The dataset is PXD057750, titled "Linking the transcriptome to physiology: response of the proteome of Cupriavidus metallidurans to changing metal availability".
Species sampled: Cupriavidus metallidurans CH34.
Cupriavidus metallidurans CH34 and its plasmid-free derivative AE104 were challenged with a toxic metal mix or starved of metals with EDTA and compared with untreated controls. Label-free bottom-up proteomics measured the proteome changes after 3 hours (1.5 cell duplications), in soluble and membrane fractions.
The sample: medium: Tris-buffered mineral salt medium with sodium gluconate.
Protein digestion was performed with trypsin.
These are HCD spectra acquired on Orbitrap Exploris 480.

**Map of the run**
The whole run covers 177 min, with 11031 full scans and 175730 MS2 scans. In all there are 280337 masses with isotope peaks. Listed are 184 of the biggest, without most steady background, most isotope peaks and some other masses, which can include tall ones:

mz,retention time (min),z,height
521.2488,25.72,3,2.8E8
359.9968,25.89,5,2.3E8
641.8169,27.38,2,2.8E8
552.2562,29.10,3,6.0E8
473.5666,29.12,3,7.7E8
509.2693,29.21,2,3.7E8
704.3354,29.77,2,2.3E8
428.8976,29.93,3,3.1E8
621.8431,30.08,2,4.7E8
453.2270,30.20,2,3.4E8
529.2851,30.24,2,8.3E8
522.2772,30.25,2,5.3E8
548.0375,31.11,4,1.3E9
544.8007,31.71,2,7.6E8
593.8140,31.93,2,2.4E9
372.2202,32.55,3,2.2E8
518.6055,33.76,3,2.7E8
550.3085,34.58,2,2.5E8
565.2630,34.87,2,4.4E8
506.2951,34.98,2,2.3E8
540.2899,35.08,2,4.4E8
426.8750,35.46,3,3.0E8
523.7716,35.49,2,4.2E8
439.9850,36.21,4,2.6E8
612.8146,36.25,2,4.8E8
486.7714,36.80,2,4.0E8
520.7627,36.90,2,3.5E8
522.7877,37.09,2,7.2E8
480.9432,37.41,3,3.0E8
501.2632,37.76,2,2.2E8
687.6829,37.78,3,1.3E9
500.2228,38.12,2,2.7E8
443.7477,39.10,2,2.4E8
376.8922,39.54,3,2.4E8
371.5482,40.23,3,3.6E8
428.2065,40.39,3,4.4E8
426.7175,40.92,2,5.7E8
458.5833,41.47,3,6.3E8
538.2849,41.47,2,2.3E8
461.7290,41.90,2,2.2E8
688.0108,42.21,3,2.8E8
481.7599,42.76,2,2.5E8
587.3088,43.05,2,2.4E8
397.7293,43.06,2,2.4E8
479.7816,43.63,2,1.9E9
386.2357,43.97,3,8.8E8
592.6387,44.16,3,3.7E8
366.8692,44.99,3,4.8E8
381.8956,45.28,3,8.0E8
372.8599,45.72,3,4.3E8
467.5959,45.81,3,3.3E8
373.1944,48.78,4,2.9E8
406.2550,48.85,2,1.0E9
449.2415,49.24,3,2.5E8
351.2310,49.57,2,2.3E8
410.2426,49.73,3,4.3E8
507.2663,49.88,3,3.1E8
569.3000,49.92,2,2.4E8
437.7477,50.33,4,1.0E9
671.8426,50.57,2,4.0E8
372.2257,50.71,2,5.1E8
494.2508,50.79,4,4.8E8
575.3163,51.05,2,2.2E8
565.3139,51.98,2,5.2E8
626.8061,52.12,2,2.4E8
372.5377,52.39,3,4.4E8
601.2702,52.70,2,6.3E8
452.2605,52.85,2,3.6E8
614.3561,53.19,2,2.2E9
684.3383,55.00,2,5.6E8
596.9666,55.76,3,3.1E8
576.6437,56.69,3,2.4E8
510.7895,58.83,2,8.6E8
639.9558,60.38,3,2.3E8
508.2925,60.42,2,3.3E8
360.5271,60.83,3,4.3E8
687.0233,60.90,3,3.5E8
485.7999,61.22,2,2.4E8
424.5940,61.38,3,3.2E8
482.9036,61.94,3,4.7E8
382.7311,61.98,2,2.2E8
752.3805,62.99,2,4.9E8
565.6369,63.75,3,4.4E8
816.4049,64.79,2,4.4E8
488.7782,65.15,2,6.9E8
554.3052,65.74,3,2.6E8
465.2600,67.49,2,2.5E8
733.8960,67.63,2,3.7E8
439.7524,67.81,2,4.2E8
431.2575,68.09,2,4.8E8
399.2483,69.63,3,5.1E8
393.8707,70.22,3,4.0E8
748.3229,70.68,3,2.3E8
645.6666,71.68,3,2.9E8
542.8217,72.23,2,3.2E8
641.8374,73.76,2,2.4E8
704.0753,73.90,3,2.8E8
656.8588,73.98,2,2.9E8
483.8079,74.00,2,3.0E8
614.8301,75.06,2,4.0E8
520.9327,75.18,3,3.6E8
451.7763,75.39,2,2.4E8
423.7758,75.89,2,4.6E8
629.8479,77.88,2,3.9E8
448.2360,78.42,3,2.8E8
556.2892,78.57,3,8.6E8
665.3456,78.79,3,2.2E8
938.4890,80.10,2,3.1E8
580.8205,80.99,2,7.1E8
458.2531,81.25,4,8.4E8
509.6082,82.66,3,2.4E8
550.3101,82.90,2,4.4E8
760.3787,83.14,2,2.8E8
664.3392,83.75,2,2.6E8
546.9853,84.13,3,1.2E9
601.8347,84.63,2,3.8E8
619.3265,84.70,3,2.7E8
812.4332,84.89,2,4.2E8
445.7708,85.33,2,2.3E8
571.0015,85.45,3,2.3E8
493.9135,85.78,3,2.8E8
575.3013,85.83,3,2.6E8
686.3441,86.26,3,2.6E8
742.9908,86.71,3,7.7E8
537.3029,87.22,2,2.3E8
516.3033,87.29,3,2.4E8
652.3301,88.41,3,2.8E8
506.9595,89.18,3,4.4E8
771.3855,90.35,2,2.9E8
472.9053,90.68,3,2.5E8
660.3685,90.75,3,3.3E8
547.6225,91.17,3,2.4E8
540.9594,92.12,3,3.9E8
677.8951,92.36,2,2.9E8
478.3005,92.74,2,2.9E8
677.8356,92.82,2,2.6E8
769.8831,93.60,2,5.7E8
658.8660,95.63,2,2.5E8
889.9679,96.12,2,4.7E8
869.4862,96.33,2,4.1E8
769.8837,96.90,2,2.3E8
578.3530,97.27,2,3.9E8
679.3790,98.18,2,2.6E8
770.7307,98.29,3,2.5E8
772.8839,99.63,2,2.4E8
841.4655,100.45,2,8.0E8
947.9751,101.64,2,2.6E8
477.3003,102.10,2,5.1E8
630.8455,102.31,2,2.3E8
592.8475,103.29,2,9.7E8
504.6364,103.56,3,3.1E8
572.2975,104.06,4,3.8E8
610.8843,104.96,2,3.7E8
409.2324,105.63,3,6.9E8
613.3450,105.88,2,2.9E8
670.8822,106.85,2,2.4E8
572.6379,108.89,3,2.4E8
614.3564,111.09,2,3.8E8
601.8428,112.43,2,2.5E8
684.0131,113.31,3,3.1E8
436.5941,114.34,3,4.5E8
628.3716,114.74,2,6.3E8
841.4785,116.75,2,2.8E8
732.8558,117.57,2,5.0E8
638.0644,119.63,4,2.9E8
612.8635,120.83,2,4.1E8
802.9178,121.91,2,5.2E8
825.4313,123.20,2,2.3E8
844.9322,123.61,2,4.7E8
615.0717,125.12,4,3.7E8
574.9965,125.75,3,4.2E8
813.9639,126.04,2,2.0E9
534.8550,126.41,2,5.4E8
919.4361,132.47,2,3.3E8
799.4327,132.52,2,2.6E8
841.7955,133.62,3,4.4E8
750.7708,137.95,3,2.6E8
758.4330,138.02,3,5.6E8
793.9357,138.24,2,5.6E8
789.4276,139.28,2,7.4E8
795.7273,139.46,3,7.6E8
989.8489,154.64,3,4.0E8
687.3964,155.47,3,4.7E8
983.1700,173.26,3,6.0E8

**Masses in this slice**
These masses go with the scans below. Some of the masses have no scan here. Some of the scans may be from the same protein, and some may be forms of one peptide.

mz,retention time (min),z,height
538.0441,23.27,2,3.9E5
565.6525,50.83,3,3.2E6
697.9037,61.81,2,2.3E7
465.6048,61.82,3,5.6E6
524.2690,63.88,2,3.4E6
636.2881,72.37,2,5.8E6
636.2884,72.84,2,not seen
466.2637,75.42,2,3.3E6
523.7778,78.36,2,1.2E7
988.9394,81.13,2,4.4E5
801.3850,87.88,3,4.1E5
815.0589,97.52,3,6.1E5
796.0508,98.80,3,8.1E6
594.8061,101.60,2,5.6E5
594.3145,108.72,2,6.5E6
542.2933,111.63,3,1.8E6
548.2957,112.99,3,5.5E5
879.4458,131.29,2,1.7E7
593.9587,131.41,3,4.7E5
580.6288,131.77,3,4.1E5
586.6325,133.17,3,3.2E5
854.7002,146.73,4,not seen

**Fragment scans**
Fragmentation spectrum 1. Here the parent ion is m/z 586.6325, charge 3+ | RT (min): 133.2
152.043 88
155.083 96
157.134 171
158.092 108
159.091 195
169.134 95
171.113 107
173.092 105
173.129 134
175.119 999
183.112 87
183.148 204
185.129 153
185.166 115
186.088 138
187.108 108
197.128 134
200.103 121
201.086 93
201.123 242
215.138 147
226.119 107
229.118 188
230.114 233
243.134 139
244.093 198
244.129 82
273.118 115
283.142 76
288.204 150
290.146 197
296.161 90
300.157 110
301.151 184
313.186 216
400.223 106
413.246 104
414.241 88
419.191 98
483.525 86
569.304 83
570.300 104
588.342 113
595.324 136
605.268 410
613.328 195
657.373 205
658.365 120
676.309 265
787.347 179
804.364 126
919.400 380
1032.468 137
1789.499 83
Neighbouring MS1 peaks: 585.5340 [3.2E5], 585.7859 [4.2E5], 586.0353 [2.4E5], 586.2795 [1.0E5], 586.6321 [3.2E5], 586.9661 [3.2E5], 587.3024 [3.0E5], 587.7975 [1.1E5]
Ion assignments: y1 at 175.119 | y4 at 605.268 | y7 at 919.400 | y5 at 676.309 | internal-ID-CO at 201.123 | b2 at 230.114 | internal-QAL at 313.186 | internal-DQ at 244.093 | y2 at 290.146 | b6 at 613.328 | Imm-W at 159.091 | internal-ID at 229.118 | b3 at 301.151 | y6-NH3 at 787.347 | internal-AL-CO at 157.134 | internal-AL at 185.129 | y8 at 1032.468 | b6-H2O at 595.324 | y6 at 804.364 | internal-QA at 200.103 | y2-NH3 at 273.118 | y1-NH3 at 158.092 | y3 at 419.191 | b4 at 414.241 | b3-H2O at 283.142
Matches:
#1 TQALQALIDQAWEDR: very high
From: 2,3,4,5-tetrahydropyridine-2,6-dicarboxylate N-succinyltransferase (dapD, Q1LNH0)

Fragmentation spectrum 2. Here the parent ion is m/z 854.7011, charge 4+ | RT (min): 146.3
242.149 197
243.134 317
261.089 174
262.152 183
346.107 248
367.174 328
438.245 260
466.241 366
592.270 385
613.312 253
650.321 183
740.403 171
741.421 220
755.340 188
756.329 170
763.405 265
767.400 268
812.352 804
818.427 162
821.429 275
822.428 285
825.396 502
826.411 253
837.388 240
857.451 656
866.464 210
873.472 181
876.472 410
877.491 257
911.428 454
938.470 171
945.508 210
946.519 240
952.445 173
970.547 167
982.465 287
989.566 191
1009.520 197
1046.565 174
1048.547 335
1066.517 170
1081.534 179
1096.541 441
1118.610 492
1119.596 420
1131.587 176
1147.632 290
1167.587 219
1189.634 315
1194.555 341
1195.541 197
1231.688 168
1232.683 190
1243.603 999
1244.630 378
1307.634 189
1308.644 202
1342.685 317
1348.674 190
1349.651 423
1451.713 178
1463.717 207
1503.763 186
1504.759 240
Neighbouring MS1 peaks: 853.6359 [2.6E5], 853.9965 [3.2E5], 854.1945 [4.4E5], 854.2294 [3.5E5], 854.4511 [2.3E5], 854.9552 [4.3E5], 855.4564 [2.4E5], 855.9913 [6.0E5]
Ion assignments: y10 at 1194.555 | b12 at 1048.547 | b13 at 1147.632 | b9 isotope at 822.428 | b9 at 821.429 | y13 isotope at 1504.759 | y7 at 837.388 | y11 isotope at 1308.644 | b25 2+ at 1232.683 | y11 at 1307.634 | y13 at 1503.763 | b22-NH3 2+ at 1046.565 | y8 at 952.445
Matches:
#1 NVHLSGGVGIGGVLEPLQANPVIIEDNC[Carbamidomethyl]FIGAR: high
From: 2,3,4,5-tetrahydropyridine-2,6-dicarboxylate N-succinyltransferase (dapD, Q1LNH0)

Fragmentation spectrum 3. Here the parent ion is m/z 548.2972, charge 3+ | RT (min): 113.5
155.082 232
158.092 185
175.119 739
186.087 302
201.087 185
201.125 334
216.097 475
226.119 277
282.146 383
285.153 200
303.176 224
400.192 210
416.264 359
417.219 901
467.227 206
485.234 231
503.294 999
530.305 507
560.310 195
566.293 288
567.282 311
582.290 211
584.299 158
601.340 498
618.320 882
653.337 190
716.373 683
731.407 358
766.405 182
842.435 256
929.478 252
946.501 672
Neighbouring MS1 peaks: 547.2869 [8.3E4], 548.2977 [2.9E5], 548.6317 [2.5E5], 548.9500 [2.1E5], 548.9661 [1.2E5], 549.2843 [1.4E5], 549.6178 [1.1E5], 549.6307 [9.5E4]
Ion assignments: y5 at 503.294 | y6 at 618.320 | y1 at 175.119 | y9 at 946.501 | internal-SQ at 216.097 | b3-H2O at 282.146 | y4 at 416.264 | y7 at 731.407 | internal-IS at 201.125 | b6-NH3 at 567.282 | internal-AN at 186.087 | b6-H2O at 566.293 | y8-NH3 at 842.435 | y9-NH3 at 929.478 | b5 at 485.234 | b5-H2O at 467.227 | internal-VAN at 285.153 | b2 at 201.087 | y1-NH3 at 158.092 | b8-H2O at 766.405 | b6 at 584.299
Matches:
#1 EAVANVISQLDSGALR: very high
From: 2,3,4,5-tetrahydropyridine-2,6-dicarboxylate N-succinyltransferase (dapD, Q1LNH0)

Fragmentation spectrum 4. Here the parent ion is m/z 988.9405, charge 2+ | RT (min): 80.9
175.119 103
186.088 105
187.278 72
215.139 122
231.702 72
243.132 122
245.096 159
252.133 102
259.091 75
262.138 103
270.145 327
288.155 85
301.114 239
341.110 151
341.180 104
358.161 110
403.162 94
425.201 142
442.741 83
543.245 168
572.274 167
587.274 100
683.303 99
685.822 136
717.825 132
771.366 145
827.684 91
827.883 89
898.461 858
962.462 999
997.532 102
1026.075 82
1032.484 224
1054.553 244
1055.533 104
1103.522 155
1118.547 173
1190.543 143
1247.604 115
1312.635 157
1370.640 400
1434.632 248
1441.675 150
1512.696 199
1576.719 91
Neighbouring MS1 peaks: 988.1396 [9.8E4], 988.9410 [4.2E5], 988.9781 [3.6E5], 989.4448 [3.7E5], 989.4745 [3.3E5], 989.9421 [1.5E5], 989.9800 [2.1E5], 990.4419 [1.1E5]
Ion assignments: y13-CH4SO at 1370.640 | y13 at 1434.632 | internal-DNA at 301.114 | y9 at 1032.484 | b5 at 543.245 | y4 at 572.274 | y10 at 1103.522 | y14-CH4SO at 1441.675 | y6 at 771.366 | y11 at 1190.543 | y3 at 425.201 | y13-CH4SO 2+ at 685.822 | y13 2+ at 717.825 | a2 at 215.139 | b2 at 243.132 | b3 at 358.161 | internal-AGG at 186.088 | y2 at 262.138 | y11-NH3 2+ at 587.274 | y5-NH3 at 683.303 | internal-APM[Oxidation]S at 403.162
Matches:
#1 LEDNAPM[Oxidation]SAGGFAQFYDK: very high
From: 2,3,4,5-tetrahydropyridine-2,6-dicarboxylate N-succinyltransferase (dapD, Q1LNH0)
Likely also present: LSSIAEEEGVPEATEM[Oxidation]IR [z=2] - y1 at 175.119 | b3 at 288.155 | y8 at 962.462 | y10 at 1118.547 | y14 at 1576.719

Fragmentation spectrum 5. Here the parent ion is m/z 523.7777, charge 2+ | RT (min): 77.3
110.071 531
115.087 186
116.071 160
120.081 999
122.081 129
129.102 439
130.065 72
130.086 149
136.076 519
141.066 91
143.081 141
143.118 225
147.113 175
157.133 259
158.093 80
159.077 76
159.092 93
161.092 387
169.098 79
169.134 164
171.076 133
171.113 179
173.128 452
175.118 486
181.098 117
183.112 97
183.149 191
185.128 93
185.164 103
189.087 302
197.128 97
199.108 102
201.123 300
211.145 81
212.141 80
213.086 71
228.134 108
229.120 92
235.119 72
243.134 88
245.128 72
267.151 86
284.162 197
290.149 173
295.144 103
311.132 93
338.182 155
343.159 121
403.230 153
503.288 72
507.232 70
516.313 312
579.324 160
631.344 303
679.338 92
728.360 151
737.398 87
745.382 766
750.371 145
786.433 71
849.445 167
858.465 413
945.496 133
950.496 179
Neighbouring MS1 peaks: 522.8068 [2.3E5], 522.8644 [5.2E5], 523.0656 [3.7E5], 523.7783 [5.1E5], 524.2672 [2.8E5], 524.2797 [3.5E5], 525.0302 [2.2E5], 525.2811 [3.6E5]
Ion assignments: y6 at 745.382 | y7 at 858.465 | a2 at 161.092 | y4 at 516.313 | y5 at 631.344 | b2 at 189.087 | b3-H2O at 284.162 | y2 at 290.149 | y3 at 403.230 | y6-NH3 at 728.360 | y8 at 945.496 | b2-H2O at 171.076 | internal-LND at 343.159
Matches:
#1 TSLNDLLRD: very high
From: 2,3,4,5-tetrahydropyridine-2,6-dicarboxylate N-succinyltransferase (dapD, Q1LNH0)

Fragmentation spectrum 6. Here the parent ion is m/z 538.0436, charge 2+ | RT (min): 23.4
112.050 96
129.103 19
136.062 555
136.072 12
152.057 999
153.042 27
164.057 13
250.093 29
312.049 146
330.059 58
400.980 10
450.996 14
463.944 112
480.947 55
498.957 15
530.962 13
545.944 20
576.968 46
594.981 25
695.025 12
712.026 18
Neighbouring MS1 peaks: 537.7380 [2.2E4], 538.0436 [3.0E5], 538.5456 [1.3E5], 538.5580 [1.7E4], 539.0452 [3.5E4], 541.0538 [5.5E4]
Ion assignments: no assignments
Matches: no peptide assigned

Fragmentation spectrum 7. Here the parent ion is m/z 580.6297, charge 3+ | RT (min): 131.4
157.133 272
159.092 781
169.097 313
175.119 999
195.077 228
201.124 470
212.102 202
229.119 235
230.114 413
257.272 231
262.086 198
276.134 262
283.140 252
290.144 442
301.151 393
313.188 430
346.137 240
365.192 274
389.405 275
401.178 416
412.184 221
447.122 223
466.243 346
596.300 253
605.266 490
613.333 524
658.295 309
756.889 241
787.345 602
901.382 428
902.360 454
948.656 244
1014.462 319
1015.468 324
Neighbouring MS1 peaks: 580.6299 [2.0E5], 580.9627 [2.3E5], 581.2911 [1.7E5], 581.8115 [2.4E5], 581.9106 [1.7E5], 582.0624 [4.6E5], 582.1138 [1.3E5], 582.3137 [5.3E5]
Ion assignments: y1 at 175.119 | Imm-W at 159.092 | y6-NH3 at 787.345 | b6 at 613.333 | y4 at 605.266 | y2 at 290.144 | internal-QAL at 313.188 | y7 at 901.382 | y3-H2O at 401.178 | b2 at 230.114 | b3 at 301.151 | y8 isotope at 1015.468 | y8 at 1014.462 | y5-H2O at 658.295 | b6-NH3 at 596.300 | b3-H2O at 283.140 | b2-H2O at 212.102
Matches:
#1 TQALQALID[Dehydrated]QAWEDR: low
#2 TQALQALIDQAWE[Dehydrated]DR: very low
#3 TQALQALIDQAWED[Dehydrated]R: very low
From: 2,3,4,5-tetrahydropyridine-2,6-dicarboxylate N-succinyltransferase (dapD, Q1LNH0)

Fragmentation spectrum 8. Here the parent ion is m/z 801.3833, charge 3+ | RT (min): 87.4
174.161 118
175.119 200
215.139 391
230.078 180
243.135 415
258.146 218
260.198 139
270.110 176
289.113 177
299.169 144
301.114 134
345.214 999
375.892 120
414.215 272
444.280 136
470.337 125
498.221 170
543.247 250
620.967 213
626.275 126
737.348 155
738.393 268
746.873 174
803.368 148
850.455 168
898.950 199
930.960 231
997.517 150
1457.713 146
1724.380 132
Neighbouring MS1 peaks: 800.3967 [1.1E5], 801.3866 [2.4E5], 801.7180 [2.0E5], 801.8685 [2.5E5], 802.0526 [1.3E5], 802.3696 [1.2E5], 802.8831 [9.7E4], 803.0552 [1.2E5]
Compared with scan 4, the neutral mass is about 425.26 Da heavier. Recurring here: scan 4's b2 and b5. Shifted by that mass: that scan's y3 to 850.455 (y7 here), y4 to 997.517 (y8 here).
Ion assignments: y3 at 345.214 | b2 at 243.135 | a2 at 215.139 | b5 at 543.247 | y7 at 850.455 | y8 at 997.517 | y4 at 444.280 | internal-DNA at 301.114
Matches:
#1 LEDNAPM[Oxidation]SAGGFAQFYDKVPTK: high
From: 2,3,4,5-tetrahydropyridine-2,6-dicarboxylate N-succinyltransferase (dapD, Q1LNH0)

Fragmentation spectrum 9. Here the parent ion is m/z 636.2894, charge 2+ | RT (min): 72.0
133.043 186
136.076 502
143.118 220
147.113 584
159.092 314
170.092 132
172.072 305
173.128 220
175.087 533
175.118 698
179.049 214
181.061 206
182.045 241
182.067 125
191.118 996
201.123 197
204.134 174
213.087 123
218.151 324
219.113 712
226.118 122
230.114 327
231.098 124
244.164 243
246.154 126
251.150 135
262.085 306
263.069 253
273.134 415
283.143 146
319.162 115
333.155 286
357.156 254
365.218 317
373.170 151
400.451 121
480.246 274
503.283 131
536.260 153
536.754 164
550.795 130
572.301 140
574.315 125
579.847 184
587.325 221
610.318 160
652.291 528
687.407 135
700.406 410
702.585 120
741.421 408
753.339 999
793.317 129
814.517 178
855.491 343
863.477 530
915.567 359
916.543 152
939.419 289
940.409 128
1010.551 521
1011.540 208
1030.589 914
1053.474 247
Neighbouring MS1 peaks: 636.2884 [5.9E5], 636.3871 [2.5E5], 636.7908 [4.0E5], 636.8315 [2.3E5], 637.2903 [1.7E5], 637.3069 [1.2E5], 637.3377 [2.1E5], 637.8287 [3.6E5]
Ion assignments: y7 at 753.339 | a2 at 191.118 | b2 at 219.113 | y1 at 147.113 | y6 at 652.291 | y2 at 218.151 | y3 at 365.218 | Imm-W at 159.092 | y8 at 939.419 | b3 at 333.155 | y4 at 480.246 | y9 at 1053.474 | y2-NH3 at 201.123
Matches:
#1 FANWTGDDFAK: very high
From: 2,3,4,5-tetrahydropyridine-2,6-dicarboxylate N-succinyltransferase (dapD, Q1LNH0)

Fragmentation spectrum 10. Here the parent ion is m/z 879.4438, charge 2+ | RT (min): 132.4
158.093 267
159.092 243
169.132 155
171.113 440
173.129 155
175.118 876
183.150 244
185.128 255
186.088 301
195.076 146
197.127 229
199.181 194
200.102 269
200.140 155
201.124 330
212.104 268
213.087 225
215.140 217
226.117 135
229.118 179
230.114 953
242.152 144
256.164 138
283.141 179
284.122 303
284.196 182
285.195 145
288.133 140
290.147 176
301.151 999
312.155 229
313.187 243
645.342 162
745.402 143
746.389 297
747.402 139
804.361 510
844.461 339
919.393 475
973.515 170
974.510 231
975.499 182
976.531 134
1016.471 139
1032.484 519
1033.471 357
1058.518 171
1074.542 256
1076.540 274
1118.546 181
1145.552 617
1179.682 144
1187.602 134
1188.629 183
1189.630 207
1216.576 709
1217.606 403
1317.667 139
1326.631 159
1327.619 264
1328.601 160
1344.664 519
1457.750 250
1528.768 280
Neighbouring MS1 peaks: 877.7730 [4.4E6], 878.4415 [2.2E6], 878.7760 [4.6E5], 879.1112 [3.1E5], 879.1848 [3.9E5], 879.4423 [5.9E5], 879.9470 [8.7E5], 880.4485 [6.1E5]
The same neutral mass as scan 1, at another charge. Recurring here: that scan's b2, b3, y1, y2, y6, y7 and y8.
Ion assignments: b3 at 301.151 | b2 at 230.114 | y1 at 175.118 | y10 at 1216.576 | y9 at 1145.552 | y8 at 1032.484 | y11 at 1344.664 | y6 at 804.361 | y7 at 919.393 | internal-ID-CO at 201.124 | b3-NH3 at 284.122 | y13 at 1528.768 | internal-QA at 200.102 | b2-H2O at 212.104 | y1-NH3 at 158.093 | y11-NH3 at 1327.619 | internal-AL at 185.128 | y12 at 1457.750 | Imm-W at 159.092 | internal-QAL at 313.187 | b2-NH3 at 213.087 | internal-ID at 229.118 | b3-H2O at 283.141 | y2 at 290.147 | y11-H2O at 1326.631 | internal-LQ at 242.152
Matches:
#1 TQALQALIDQAWEDR: very high
From: 2,3,4,5-tetrahydropyridine-2,6-dicarboxylate N-succinyltransferase (dapD, Q1LNH0)

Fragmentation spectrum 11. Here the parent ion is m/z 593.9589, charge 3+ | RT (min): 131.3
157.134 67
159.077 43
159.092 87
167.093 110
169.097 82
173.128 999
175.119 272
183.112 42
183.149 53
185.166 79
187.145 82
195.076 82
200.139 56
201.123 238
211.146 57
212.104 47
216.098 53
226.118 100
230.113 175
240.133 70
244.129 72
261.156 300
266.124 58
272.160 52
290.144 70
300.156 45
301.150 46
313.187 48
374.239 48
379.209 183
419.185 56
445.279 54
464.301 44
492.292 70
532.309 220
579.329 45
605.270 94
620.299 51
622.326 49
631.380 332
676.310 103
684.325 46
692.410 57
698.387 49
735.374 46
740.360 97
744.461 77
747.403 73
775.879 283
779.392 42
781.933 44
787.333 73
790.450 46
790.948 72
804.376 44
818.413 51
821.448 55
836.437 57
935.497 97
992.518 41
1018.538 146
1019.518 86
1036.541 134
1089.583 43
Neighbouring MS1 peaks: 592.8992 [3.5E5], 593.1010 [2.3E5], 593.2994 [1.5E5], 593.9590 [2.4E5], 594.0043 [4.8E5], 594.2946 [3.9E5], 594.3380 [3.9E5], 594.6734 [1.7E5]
Compared with scan 1, this peptide measures about 21.98 Da heavier. The peaks in common include that scan's b2, b3, y1, y2, y3, y4, y5 and y6.
Ion assignments: y13 2+ at 775.879 | y1 at 175.119 | b2 at 230.113 | y5 at 676.310 | y12 2+ at 740.360 | y4 at 605.270 | Imm-W at 159.092 | y6-NH3 at 787.333 | y2 at 290.144 | y3 at 419.185 | internal-QAL at 313.187 | b2-H2O at 212.104 | b3 at 301.150 | y6 at 804.376
Matches:
#1 TQALQALIDQAWEDR plus a sodium ion in place of a proton (+21.982 Da), site not determined: high
From: 2,3,4,5-tetrahydropyridine-2,6-dicarboxylate N-succinyltransferase (dapD, Q1LNH0)

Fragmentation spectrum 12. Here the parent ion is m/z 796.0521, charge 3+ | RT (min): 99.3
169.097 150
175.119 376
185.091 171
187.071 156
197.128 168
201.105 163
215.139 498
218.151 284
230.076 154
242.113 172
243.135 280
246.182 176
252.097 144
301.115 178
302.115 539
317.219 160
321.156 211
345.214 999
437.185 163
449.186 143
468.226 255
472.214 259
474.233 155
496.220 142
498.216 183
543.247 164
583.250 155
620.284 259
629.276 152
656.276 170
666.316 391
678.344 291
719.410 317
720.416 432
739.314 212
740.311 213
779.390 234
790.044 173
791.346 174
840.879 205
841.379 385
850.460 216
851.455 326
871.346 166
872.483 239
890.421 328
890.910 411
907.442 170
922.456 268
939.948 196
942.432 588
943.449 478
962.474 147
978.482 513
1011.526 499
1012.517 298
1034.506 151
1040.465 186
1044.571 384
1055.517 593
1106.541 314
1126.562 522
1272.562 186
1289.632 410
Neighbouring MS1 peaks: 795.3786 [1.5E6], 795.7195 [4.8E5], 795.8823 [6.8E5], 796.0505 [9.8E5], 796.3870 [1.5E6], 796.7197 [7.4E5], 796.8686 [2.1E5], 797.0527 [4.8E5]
Relative to scan 8, the neutral mass is about 15.99 Da lighter. The peaks in common include that scan's b2, b5, y3 and y7.
Ion assignments: y3 at 345.214 | a2 at 215.139 | b2 at 243.135 | y17 2+ at 922.456 | y7 at 850.460 | parent-H2O 3+ at 790.044 | b5 at 543.247
Matches:
#1 LEDNAPMSAGGFAQFYDKVPTK: low
From: 2,3,4,5-tetrahydropyridine-2,6-dicarboxylate N-succinyltransferase (dapD, Q1LNH0), if the peptide is right

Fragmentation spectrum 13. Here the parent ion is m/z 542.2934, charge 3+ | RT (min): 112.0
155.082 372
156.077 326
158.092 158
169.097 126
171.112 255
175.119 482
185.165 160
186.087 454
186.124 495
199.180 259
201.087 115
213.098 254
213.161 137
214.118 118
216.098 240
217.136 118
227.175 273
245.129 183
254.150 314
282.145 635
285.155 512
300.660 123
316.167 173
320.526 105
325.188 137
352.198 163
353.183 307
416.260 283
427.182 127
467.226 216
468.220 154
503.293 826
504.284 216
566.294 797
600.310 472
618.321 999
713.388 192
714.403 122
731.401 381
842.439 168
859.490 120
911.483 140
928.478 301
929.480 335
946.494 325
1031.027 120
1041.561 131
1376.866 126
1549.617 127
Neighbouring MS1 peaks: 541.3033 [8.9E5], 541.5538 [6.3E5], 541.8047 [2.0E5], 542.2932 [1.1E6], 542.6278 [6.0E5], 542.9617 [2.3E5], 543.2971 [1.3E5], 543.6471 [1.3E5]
Relative to scan 3, this peptide measures about 18.01 Da lighter. Recurring here: that scan's y1, y4, y5, y6, y7 and y9. Moved by the same mass: that scan's b5 to 467.226, b6 to 566.294.
Ion assignments: y6 at 618.321 | y5 at 503.293 | b6 at 566.294 | b3 at 282.145 | internal-VAN at 285.155 | internal-NV-CO at 186.124 | y1 at 175.119 | y6-H2O at 600.310 | internal-AN at 186.087 | y7 at 731.401 | a2 at 155.082 | y9-H2O isotope at 929.480 | y9 at 946.494 | a3 at 254.150 | b4 at 353.183 | y9-H2O at 928.478 | y4 at 416.260 | internal-AV at 171.112 | internal-SQ at 216.098 | b5 at 467.226 | y7-H2O at 713.388 | y8-NH3 at 842.439 | internal-VI-CO at 185.165 | y1-NH3 at 158.092 | internal-VI at 213.161 | a4 at 325.188 | y10-H2O at 1041.561 | y6-H2O 2+ at 300.660 | internal-NV at 214.118
Matches:
#1 [Glu->pyro-Glu]-EAVANVISQLDSGALR: low
From: 2,3,4,5-tetrahydropyridine-2,6-dicarboxylate N-succinyltransferase (dapD, Q1LNH0), if the peptide is right

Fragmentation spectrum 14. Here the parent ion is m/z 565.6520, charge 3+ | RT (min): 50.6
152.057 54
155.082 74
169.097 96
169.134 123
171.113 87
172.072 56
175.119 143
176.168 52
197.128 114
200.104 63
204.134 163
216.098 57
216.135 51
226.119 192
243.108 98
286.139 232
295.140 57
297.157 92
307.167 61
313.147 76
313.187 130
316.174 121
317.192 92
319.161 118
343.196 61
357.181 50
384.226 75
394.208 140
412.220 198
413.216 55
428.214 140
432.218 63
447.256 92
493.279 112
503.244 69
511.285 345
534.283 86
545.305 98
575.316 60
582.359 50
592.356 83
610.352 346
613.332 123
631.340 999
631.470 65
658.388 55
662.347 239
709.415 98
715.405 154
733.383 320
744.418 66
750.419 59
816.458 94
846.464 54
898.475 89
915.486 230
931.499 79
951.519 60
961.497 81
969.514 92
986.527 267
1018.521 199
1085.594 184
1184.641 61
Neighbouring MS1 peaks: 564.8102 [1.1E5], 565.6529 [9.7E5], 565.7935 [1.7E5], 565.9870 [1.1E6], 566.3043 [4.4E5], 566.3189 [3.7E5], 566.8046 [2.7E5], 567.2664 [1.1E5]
Ion assignments: y6 at 631.340 | b7 at 610.352 | b6 at 511.285 | y10 at 986.527 | y9 at 915.486 | b5 at 412.220 | internal-PAG at 226.119 | y11 at 1085.594 | y2 at 204.134 | internal-PSKD at 428.214 | b5-H2O at 394.208 | internal-PSK at 313.187 | a2 at 169.134 | y6-H2O at 613.332 | y6 2+ at 316.174 | y3 at 319.161 | b2 at 197.128 | b6-H2O at 493.279 | b8 at 709.415 | internal-AGN at 243.108 | internal-PA at 169.097 | y4 at 447.256 | y10-NH3 at 969.514 | y9-NH3 at 898.475 | y5 at 534.283 | b7-H2O at 592.356 | internal-PAGS at 313.147 | a5 at 384.226 | y7 at 744.418 | y6-H2O 2+ at 307.167 | y12 at 1184.641 | internal-GSVV at 343.196 | b11 at 951.519 | internal-AGS at 216.098 | internal-GN at 172.072 | internal-SK at 216.135 | a7 at 582.359
Matches:
#1 VPAGSVVVAGNLPSKDGK: very high
From: 2,3,4,5-tetrahydropyridine-2,6-dicarboxylate N-succinyltransferase (dapD, Q1LNH0)
Likely also present: IGDLASAEVTR [z=2] - b2 at 171.113 | y1 at 175.119 | b3 at 286.139 | y5 at 575.316 | y6 at 662.347 | y7 at 733.383 | y8 at 846.464 | y9 at 961.497

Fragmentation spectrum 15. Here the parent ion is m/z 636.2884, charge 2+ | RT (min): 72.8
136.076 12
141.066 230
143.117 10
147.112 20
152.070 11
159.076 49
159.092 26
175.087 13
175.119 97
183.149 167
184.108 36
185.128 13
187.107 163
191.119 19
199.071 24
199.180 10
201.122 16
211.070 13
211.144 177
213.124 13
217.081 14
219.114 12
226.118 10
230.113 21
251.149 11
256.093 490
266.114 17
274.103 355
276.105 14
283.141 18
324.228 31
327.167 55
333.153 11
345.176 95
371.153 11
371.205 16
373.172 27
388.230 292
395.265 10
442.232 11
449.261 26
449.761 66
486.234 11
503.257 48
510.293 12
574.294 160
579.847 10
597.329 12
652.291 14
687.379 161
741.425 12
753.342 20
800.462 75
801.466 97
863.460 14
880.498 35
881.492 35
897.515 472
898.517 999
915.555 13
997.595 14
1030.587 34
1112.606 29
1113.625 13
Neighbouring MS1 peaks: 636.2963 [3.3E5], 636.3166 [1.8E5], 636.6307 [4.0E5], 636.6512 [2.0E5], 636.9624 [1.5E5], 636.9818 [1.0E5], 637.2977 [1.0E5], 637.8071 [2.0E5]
The same precursor as scan 9. The peaks in common include that scan's b2, b3, y1, y6 and y7.
Ion assignments: Imm-W at 159.092 | y1 at 147.112 | y7 at 753.342 | a2 at 191.119 | y2-NH3 at 201.122 | y6 at 652.291 | b2 at 219.114 | b3 at 333.153
Matches:
#1 FANWTGDDFAK: high
From: 2,3,4,5-tetrahydropyridine-2,6-dicarboxylate N-succinyltransferase (dapD, Q1LNH0)
Likely also present: GTDVPLIADGGVR [z=2] - b2 at 159.076 | y1 at 175.119 | b3 at 274.103 | b4 at 373.172 | y4 at 388.230 | y5 at 503.257 | y6 at 574.294 | y7 at 687.379 | y8 at 800.462 | y9 at 897.515

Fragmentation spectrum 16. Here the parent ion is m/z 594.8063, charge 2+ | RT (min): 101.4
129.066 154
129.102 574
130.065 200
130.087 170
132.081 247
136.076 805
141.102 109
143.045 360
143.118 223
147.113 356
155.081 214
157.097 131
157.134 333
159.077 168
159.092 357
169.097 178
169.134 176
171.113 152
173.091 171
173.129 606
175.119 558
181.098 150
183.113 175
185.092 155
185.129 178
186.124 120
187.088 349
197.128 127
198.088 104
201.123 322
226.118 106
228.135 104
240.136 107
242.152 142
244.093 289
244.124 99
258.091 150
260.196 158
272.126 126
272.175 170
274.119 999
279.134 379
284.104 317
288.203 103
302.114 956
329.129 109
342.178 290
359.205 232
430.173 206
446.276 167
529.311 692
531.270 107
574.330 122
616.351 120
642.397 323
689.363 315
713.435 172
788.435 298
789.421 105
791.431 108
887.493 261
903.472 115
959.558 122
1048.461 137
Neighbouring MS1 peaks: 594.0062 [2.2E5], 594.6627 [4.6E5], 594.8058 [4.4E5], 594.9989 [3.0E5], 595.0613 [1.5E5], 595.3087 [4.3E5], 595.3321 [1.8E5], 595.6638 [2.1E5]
Ion assignments: a2 at 274.119 | b2 at 302.114 | y1-H2O at 129.102 | Imm-W at 159.092 | y1 at 147.113 | b2-H2O at 284.104 | y5 at 689.363 | y6 at 788.435 | y7 at 887.493 | internal-N[Deamidated]QW at 430.173 | y1-NH3 at 130.087 | y3 at 446.276 | y2 at 260.196 | y4 at 574.330
Matches:
#1 DWVVN[Deamidated]QWIK: very high
From: 2,3,4,5-tetrahydropyridine-2,6-dicarboxylate N-succinyltransferase (dapD, Q1LNH0)

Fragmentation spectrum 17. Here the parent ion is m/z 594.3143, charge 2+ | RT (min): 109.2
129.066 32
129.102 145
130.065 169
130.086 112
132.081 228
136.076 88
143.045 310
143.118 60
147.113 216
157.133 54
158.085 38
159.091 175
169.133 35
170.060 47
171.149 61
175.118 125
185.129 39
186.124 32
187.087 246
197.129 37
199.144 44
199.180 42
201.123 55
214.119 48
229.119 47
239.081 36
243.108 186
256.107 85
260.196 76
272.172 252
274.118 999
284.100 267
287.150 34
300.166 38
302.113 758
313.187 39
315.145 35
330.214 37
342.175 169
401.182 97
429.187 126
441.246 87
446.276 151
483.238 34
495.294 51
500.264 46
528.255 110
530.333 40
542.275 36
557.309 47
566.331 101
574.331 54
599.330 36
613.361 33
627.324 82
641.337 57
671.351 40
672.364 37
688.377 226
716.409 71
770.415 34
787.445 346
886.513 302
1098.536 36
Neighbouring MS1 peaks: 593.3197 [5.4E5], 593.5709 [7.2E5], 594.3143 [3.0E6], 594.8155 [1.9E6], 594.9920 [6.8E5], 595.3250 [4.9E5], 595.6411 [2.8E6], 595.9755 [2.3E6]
Against scan 16, this peptide measures about 0.98 Da lighter. Shared peaks include scan 16's b2, y1, y2, y3 and y4. Moved by the same mass: scan 16's y5 to 688.377, y6 to 787.445, y7 to 886.513.
Ion assignments: a2 at 274.118 | b2 at 302.113 | y6 at 787.445 | y7 at 886.513 | b2-H2O at 284.100 | y5 at 688.377 | y1 at 147.113 | internal-NQ at 243.108 | Imm-W at 159.091 | internal-VNQ at 342.175 | y3 at 446.276 | y1-H2O at 129.102 | internal-NQW at 429.187 | y1-NH3 at 130.086 | internal-VNQW at 528.255 | b3 at 401.182 | internal-VVNQ at 441.246 | y2 at 260.196 | internal-VV-CO at 171.149 | y4 at 574.331 | internal-VN at 214.119 | y4-NH3 at 557.309 | internal-VV at 199.144 | y5-NH3 at 671.351 | internal-VVN at 313.187 | internal-NQWI at 542.275 | internal-QW at 315.145 | y6-NH3 at 770.415 | internal-QW-CO at 287.150 | internal-VN-CO at 186.124
Matches:
#1 DWVVNQWIK: very high
From: 2,3,4,5-tetrahydropyridine-2,6-dicarboxylate N-succinyltransferase (dapD, Q1LNH0)

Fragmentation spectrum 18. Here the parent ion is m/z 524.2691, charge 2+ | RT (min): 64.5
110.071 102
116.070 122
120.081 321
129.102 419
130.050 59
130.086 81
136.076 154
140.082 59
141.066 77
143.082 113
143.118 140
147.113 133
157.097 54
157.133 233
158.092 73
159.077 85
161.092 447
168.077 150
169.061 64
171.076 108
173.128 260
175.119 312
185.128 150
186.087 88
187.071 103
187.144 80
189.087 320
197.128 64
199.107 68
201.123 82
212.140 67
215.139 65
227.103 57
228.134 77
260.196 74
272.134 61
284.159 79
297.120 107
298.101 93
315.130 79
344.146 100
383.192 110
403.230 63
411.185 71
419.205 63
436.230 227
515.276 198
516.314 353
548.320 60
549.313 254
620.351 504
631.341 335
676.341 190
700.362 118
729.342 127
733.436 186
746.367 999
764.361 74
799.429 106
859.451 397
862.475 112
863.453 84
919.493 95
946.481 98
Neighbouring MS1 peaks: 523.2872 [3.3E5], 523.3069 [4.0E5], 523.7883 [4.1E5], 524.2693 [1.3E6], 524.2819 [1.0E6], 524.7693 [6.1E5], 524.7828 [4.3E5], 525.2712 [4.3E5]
Relative to scan 5, this peptide measures about 0.98 Da heavier. Shared peaks include scan 5's b2, y3, y4 and y5. Shifted by that mass: scan 5's y6 to 746.367, y7 to 859.451, y8 to 946.481.
Ion assignments: y6 at 746.367 | a2 at 161.092 | y7 at 859.451 | y4 at 516.314 | y5 at 631.341 | b2 at 189.087 | y6-NH3 at 729.342 | b2-H2O at 171.076 | internal-LN[Deamidated]D at 344.146 | y8 at 946.481 | b3-H2O at 284.159 | y3 at 403.230 | y2-H2O at 272.134
Matches:
#1 TSLN[Deamidated]DLLRD: very high
From: 2,3,4,5-tetrahydropyridine-2,6-dicarboxylate N-succinyltransferase (dapD, Q1LNH0)

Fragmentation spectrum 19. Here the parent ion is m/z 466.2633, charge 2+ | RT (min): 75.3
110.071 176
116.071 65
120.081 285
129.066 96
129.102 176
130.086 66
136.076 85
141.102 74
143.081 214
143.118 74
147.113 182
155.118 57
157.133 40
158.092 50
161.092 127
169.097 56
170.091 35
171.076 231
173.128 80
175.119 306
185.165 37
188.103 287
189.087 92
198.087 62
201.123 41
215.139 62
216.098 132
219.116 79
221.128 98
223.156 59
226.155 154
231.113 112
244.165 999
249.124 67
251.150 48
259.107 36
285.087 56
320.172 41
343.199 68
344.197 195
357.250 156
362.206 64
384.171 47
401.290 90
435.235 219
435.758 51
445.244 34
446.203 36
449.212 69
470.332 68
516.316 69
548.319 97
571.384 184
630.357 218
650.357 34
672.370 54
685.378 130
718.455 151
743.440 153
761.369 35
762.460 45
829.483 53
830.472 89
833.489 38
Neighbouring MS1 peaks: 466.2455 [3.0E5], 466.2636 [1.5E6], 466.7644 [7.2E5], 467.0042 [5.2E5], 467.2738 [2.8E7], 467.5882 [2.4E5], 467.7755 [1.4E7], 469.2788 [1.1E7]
Compared with scan 5, this peptide measures about 115.03 Da lighter. Recurring here: that scan's b2. Moved by the same mass: scan 5's y2 to 175.119 (y1 here), y4 to 401.290 (y3 here), y5 to 516.316 (y4 here), y6 to 630.357 (y5 here), y7 to 743.440 (y6 here).
Ion assignments: y1 at 175.119 | b2-H2O at 171.076 | y5 at 630.357 | y6 at 743.440 | a2 at 161.092 | b2 at 189.087 | y3 at 401.290 | y7 at 830.472 | y4 at 516.316 | y1-NH3 at 158.092
Matches:
#1 TSLNDLLR: very high
From: 2,3,4,5-tetrahydropyridine-2,6-dicarboxylate N-succinyltransferase (dapD, Q1LNH0)

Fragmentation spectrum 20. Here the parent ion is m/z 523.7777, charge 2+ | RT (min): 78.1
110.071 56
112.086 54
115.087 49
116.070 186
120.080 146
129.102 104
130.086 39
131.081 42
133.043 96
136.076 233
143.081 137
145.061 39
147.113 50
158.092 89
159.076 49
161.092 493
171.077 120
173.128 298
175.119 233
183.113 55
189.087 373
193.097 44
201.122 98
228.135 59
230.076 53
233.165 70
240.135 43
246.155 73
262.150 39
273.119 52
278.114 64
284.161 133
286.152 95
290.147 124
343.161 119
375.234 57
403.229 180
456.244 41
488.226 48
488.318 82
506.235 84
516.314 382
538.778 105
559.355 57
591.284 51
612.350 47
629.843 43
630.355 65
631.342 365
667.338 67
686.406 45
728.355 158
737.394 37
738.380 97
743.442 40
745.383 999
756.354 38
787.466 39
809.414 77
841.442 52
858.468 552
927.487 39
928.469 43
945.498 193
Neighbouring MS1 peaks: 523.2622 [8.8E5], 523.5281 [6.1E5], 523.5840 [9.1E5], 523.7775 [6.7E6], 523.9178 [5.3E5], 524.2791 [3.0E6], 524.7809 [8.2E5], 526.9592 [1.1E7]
The same precursor as scan 5. The peaks in common include scan 5's b2, y2, y3, y4, y5, y6, y7 and y8.
Ion assignments: y6 at 745.383 | y7 at 858.468 | a2 at 161.092 | y4 at 516.314 | b2 at 189.087 | y5 at 631.342 | internal-SL-CO at 173.128 | y8 at 945.498 | y3 at 403.229 | y6-NH3 at 728.355 | b3-H2O at 284.161 | y2 at 290.147 | b2-H2O at 171.077 | internal-LND at 343.161 | internal-SL at 201.122 | internal-LN at 228.135 | internal-SL-H2O at 183.113 | Imm-R-NH3 at 112.086 | internal-ND at 230.076 | y7-NH3 at 841.442 | y2-NH3 at 273.119 | y8-NH3 at 928.469 | internal-LNDL at 456.244 | y8-H2O at 927.487
Matches:
#1 TSLNDLLRD: very high
From: 2,3,4,5-tetrahydropyridine-2,6-dicarboxylate N-succinyltransferase (dapD, Q1LNH0)

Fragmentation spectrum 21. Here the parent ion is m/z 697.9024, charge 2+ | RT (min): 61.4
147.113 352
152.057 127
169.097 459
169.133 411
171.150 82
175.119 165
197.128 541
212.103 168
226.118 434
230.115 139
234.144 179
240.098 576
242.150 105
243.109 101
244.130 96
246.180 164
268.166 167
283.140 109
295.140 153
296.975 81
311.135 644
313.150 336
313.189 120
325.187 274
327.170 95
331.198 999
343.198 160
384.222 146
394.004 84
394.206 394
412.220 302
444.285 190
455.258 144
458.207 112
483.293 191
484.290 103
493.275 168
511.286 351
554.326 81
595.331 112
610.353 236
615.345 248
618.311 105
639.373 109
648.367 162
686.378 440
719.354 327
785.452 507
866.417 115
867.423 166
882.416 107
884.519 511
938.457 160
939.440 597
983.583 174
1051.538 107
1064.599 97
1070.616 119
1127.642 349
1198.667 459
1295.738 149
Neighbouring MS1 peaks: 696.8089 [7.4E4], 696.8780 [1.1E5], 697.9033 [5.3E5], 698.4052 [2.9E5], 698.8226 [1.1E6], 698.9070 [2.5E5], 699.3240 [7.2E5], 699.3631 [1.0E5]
Compared with scan 14, the neutral mass is about 300.14 Da lighter. Recurring here: that scan's b2, b5, b6 and b7. Shifted by that mass: scan 14's y4 to 147.113 (y1 here), y5 to 234.144 (y2 here), y6 to 331.198 (y3 here), y7 to 444.285 (y4 here), y9 to 615.345 (y6 here).
Ion assignments: y3 at 331.198 | b2 at 197.128 | y9 at 884.519 | y8 at 785.452 | internal-PA at 169.097 | y13 at 1198.667 | y7 at 686.378 | internal-PAG at 226.118 | a2 at 169.133 | b5-H2O at 394.206 | y1 at 147.113 | b6 at 511.286 | y12 at 1127.642 | internal-PAGS at 313.150 | b5 at 412.220 | b4 at 325.187 | y6 at 615.345 | b7 at 610.353 | y10-H2O 2+ at 483.293 | y4 at 444.285 | y2 at 234.144 | y10 at 983.583 | b6-H2O at 493.275 | b3 at 268.166 | y14 2+ at 648.367 | internal-GSVV at 343.198 | y14 at 1295.738 | y8-H2O 2+ at 384.222 | y3-H2O at 313.189 | y11 at 1070.616 | y14-H2O 2+ at 639.373 | internal-AGN at 243.109 | b12 at 1064.599 | internal-GSV at 244.130
Matches:
#1 VPAGSVVVAGNLPSK: very high
From: 2,3,4,5-tetrahydropyridine-2,6-dicarboxylate N-succinyltransferase (dapD, Q1LNH0)

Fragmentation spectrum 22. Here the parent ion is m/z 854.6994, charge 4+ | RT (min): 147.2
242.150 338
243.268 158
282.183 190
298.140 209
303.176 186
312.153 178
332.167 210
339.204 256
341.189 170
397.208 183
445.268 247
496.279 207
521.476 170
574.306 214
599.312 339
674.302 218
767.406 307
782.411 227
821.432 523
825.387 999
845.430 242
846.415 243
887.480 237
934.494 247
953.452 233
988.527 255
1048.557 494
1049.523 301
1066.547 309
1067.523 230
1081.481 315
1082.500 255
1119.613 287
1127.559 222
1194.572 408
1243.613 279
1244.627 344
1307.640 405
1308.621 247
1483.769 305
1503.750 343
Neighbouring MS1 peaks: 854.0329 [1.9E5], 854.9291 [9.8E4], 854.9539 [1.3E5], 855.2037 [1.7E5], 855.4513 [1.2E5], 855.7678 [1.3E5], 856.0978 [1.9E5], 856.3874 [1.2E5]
The same precursor as scan 2. The peaks in common include that scan's b9, b12, y10, y11 and y13.
Ion assignments: b9 at 821.432 | b12 at 1048.557 | y10 at 1194.572 | y11 at 1307.640 | y13 at 1503.750 | internal-IGA at 242.150 | y9 at 1081.481 | internal-PLQ at 339.204 | b10 at 934.494 | b13 2+ at 574.306 | b11 2+ at 496.279 | y3 at 303.176
Matches:
#1 NVHLSGGVGIGGVLEPLQANPVIIEDNC[Carbamidomethyl]FIGAR: high
From: 2,3,4,5-tetrahydropyridine-2,6-dicarboxylate N-succinyltransferase (dapD, Q1LNH0)

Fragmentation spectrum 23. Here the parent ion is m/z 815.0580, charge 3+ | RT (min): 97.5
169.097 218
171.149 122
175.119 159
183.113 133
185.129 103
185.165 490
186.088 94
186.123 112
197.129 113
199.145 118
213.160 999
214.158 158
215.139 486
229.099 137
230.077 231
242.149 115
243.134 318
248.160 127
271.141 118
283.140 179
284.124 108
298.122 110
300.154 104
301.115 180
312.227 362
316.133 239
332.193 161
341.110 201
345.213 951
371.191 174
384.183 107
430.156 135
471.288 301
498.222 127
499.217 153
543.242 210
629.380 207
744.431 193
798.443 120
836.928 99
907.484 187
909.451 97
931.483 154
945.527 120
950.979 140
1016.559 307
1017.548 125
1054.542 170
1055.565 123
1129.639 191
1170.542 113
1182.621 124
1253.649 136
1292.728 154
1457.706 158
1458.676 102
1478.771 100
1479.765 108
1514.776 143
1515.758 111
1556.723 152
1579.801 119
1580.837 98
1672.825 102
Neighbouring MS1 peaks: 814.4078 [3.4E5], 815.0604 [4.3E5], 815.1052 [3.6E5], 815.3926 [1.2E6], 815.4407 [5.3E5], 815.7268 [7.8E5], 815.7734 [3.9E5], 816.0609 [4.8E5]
Against scan 8, the neutral mass is about 41.02 Da heavier. The peaks in common include that scan's b2, b5 and y3.
Ion assignments: y3 at 345.213 | a2 at 215.139 | b2 at 243.134 | internal-PMS at 316.133 | b5 at 543.242 | y6 at 744.431 | y7 at 907.484 | internal-DNA at 301.115 | internal-NAP at 283.140 | y8 at 1054.542 | y13 at 1514.776 | y17 2+ at 950.979 | y10 at 1253.649 | internal-EDNA at 430.156 | y2 at 248.160 | y9 at 1182.621 | internal-PMS-H2O at 298.122 | y15 at 1672.825 | y15 2+ at 836.928 | internal-AGG at 186.088
Matches:
#1 LEDNAPMSAGGFAQFYDK[Carbamidomethyl]VPTK: moderate
From: 2,3,4,5-tetrahydropyridine-2,6-dicarboxylate N-succinyltransferase (dapD, Q1LNH0), if the peptide is right

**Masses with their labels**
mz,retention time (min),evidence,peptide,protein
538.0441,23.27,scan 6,no label,-
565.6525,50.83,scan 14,VPAGSVVVAGNLPSKDGK,dapD
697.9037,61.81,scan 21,VPAGSVVVAGNLPSK,dapD
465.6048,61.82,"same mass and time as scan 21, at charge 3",VPAGSVVVAGNLPSK,dapD
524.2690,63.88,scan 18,TSLN[Deamidated]DLLRD,dapD
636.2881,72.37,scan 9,FANWTGDDFAK,dapD
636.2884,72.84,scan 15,FANWTGDDFAK,dapD
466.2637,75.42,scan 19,TSLNDLLR,dapD
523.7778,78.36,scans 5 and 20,TSLNDLLRD,dapD
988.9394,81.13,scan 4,LEDNAPM[Oxidation]SAGGFAQFYDK,dapD
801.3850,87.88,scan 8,LEDNAPM[Oxidation]SAGGFAQFYDKVPTK,dapD
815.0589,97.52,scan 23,LEDNAPMSAGGFAQFYDK[Carbamidomethyl]VPTK (uncertain),"dapD, if the peptide is right"
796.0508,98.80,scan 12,LEDNAPMSAGGFAQFYDKVPTK (uncertain),"dapD, if the peptide is right"
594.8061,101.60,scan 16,DWVVN[Deamidated]QWIK,dapD
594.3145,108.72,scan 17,DWVVNQWIK,dapD
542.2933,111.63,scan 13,[Glu->pyro-Glu]-EAVANVISQLDSGALR (uncertain),"dapD, if the peptide is right"
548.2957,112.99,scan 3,EAVANVISQLDSGALR,dapD
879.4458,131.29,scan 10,TQALQALIDQAWEDR,dapD
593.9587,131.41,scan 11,TQALQALIDQAWEDR with a sodium ion in place of a proton (+21.982 Da); the site is not settled,dapD
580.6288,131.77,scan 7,TQALQALID[Dehydrated]QAWEDR (site uncertain),dapD
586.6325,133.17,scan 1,TQALQALIDQAWEDR,dapD
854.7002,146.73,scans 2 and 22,NVHLSGGVGIGGVLEPLQANPVIIEDNC[Carbamidomethyl]FIGAR,dapD

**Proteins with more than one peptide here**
- Scans 1, 2, 3, 4, 5, 7, 8, 9, 10, 11, 14, 15, 16, 17, 18, 19, 20, 21 and 22: 11 peptides of 2,3,4,5-tetrahydropyridine-2,6-dicarboxylate N-succinyltransferase (dapD, Q1LNH0). These scans cover residues 2-16, 30-45, 53-61, 70-102, 157-189, 229-246 and 266-274 of its 274 residues. Scans 12, 13 and 23 may belong here too.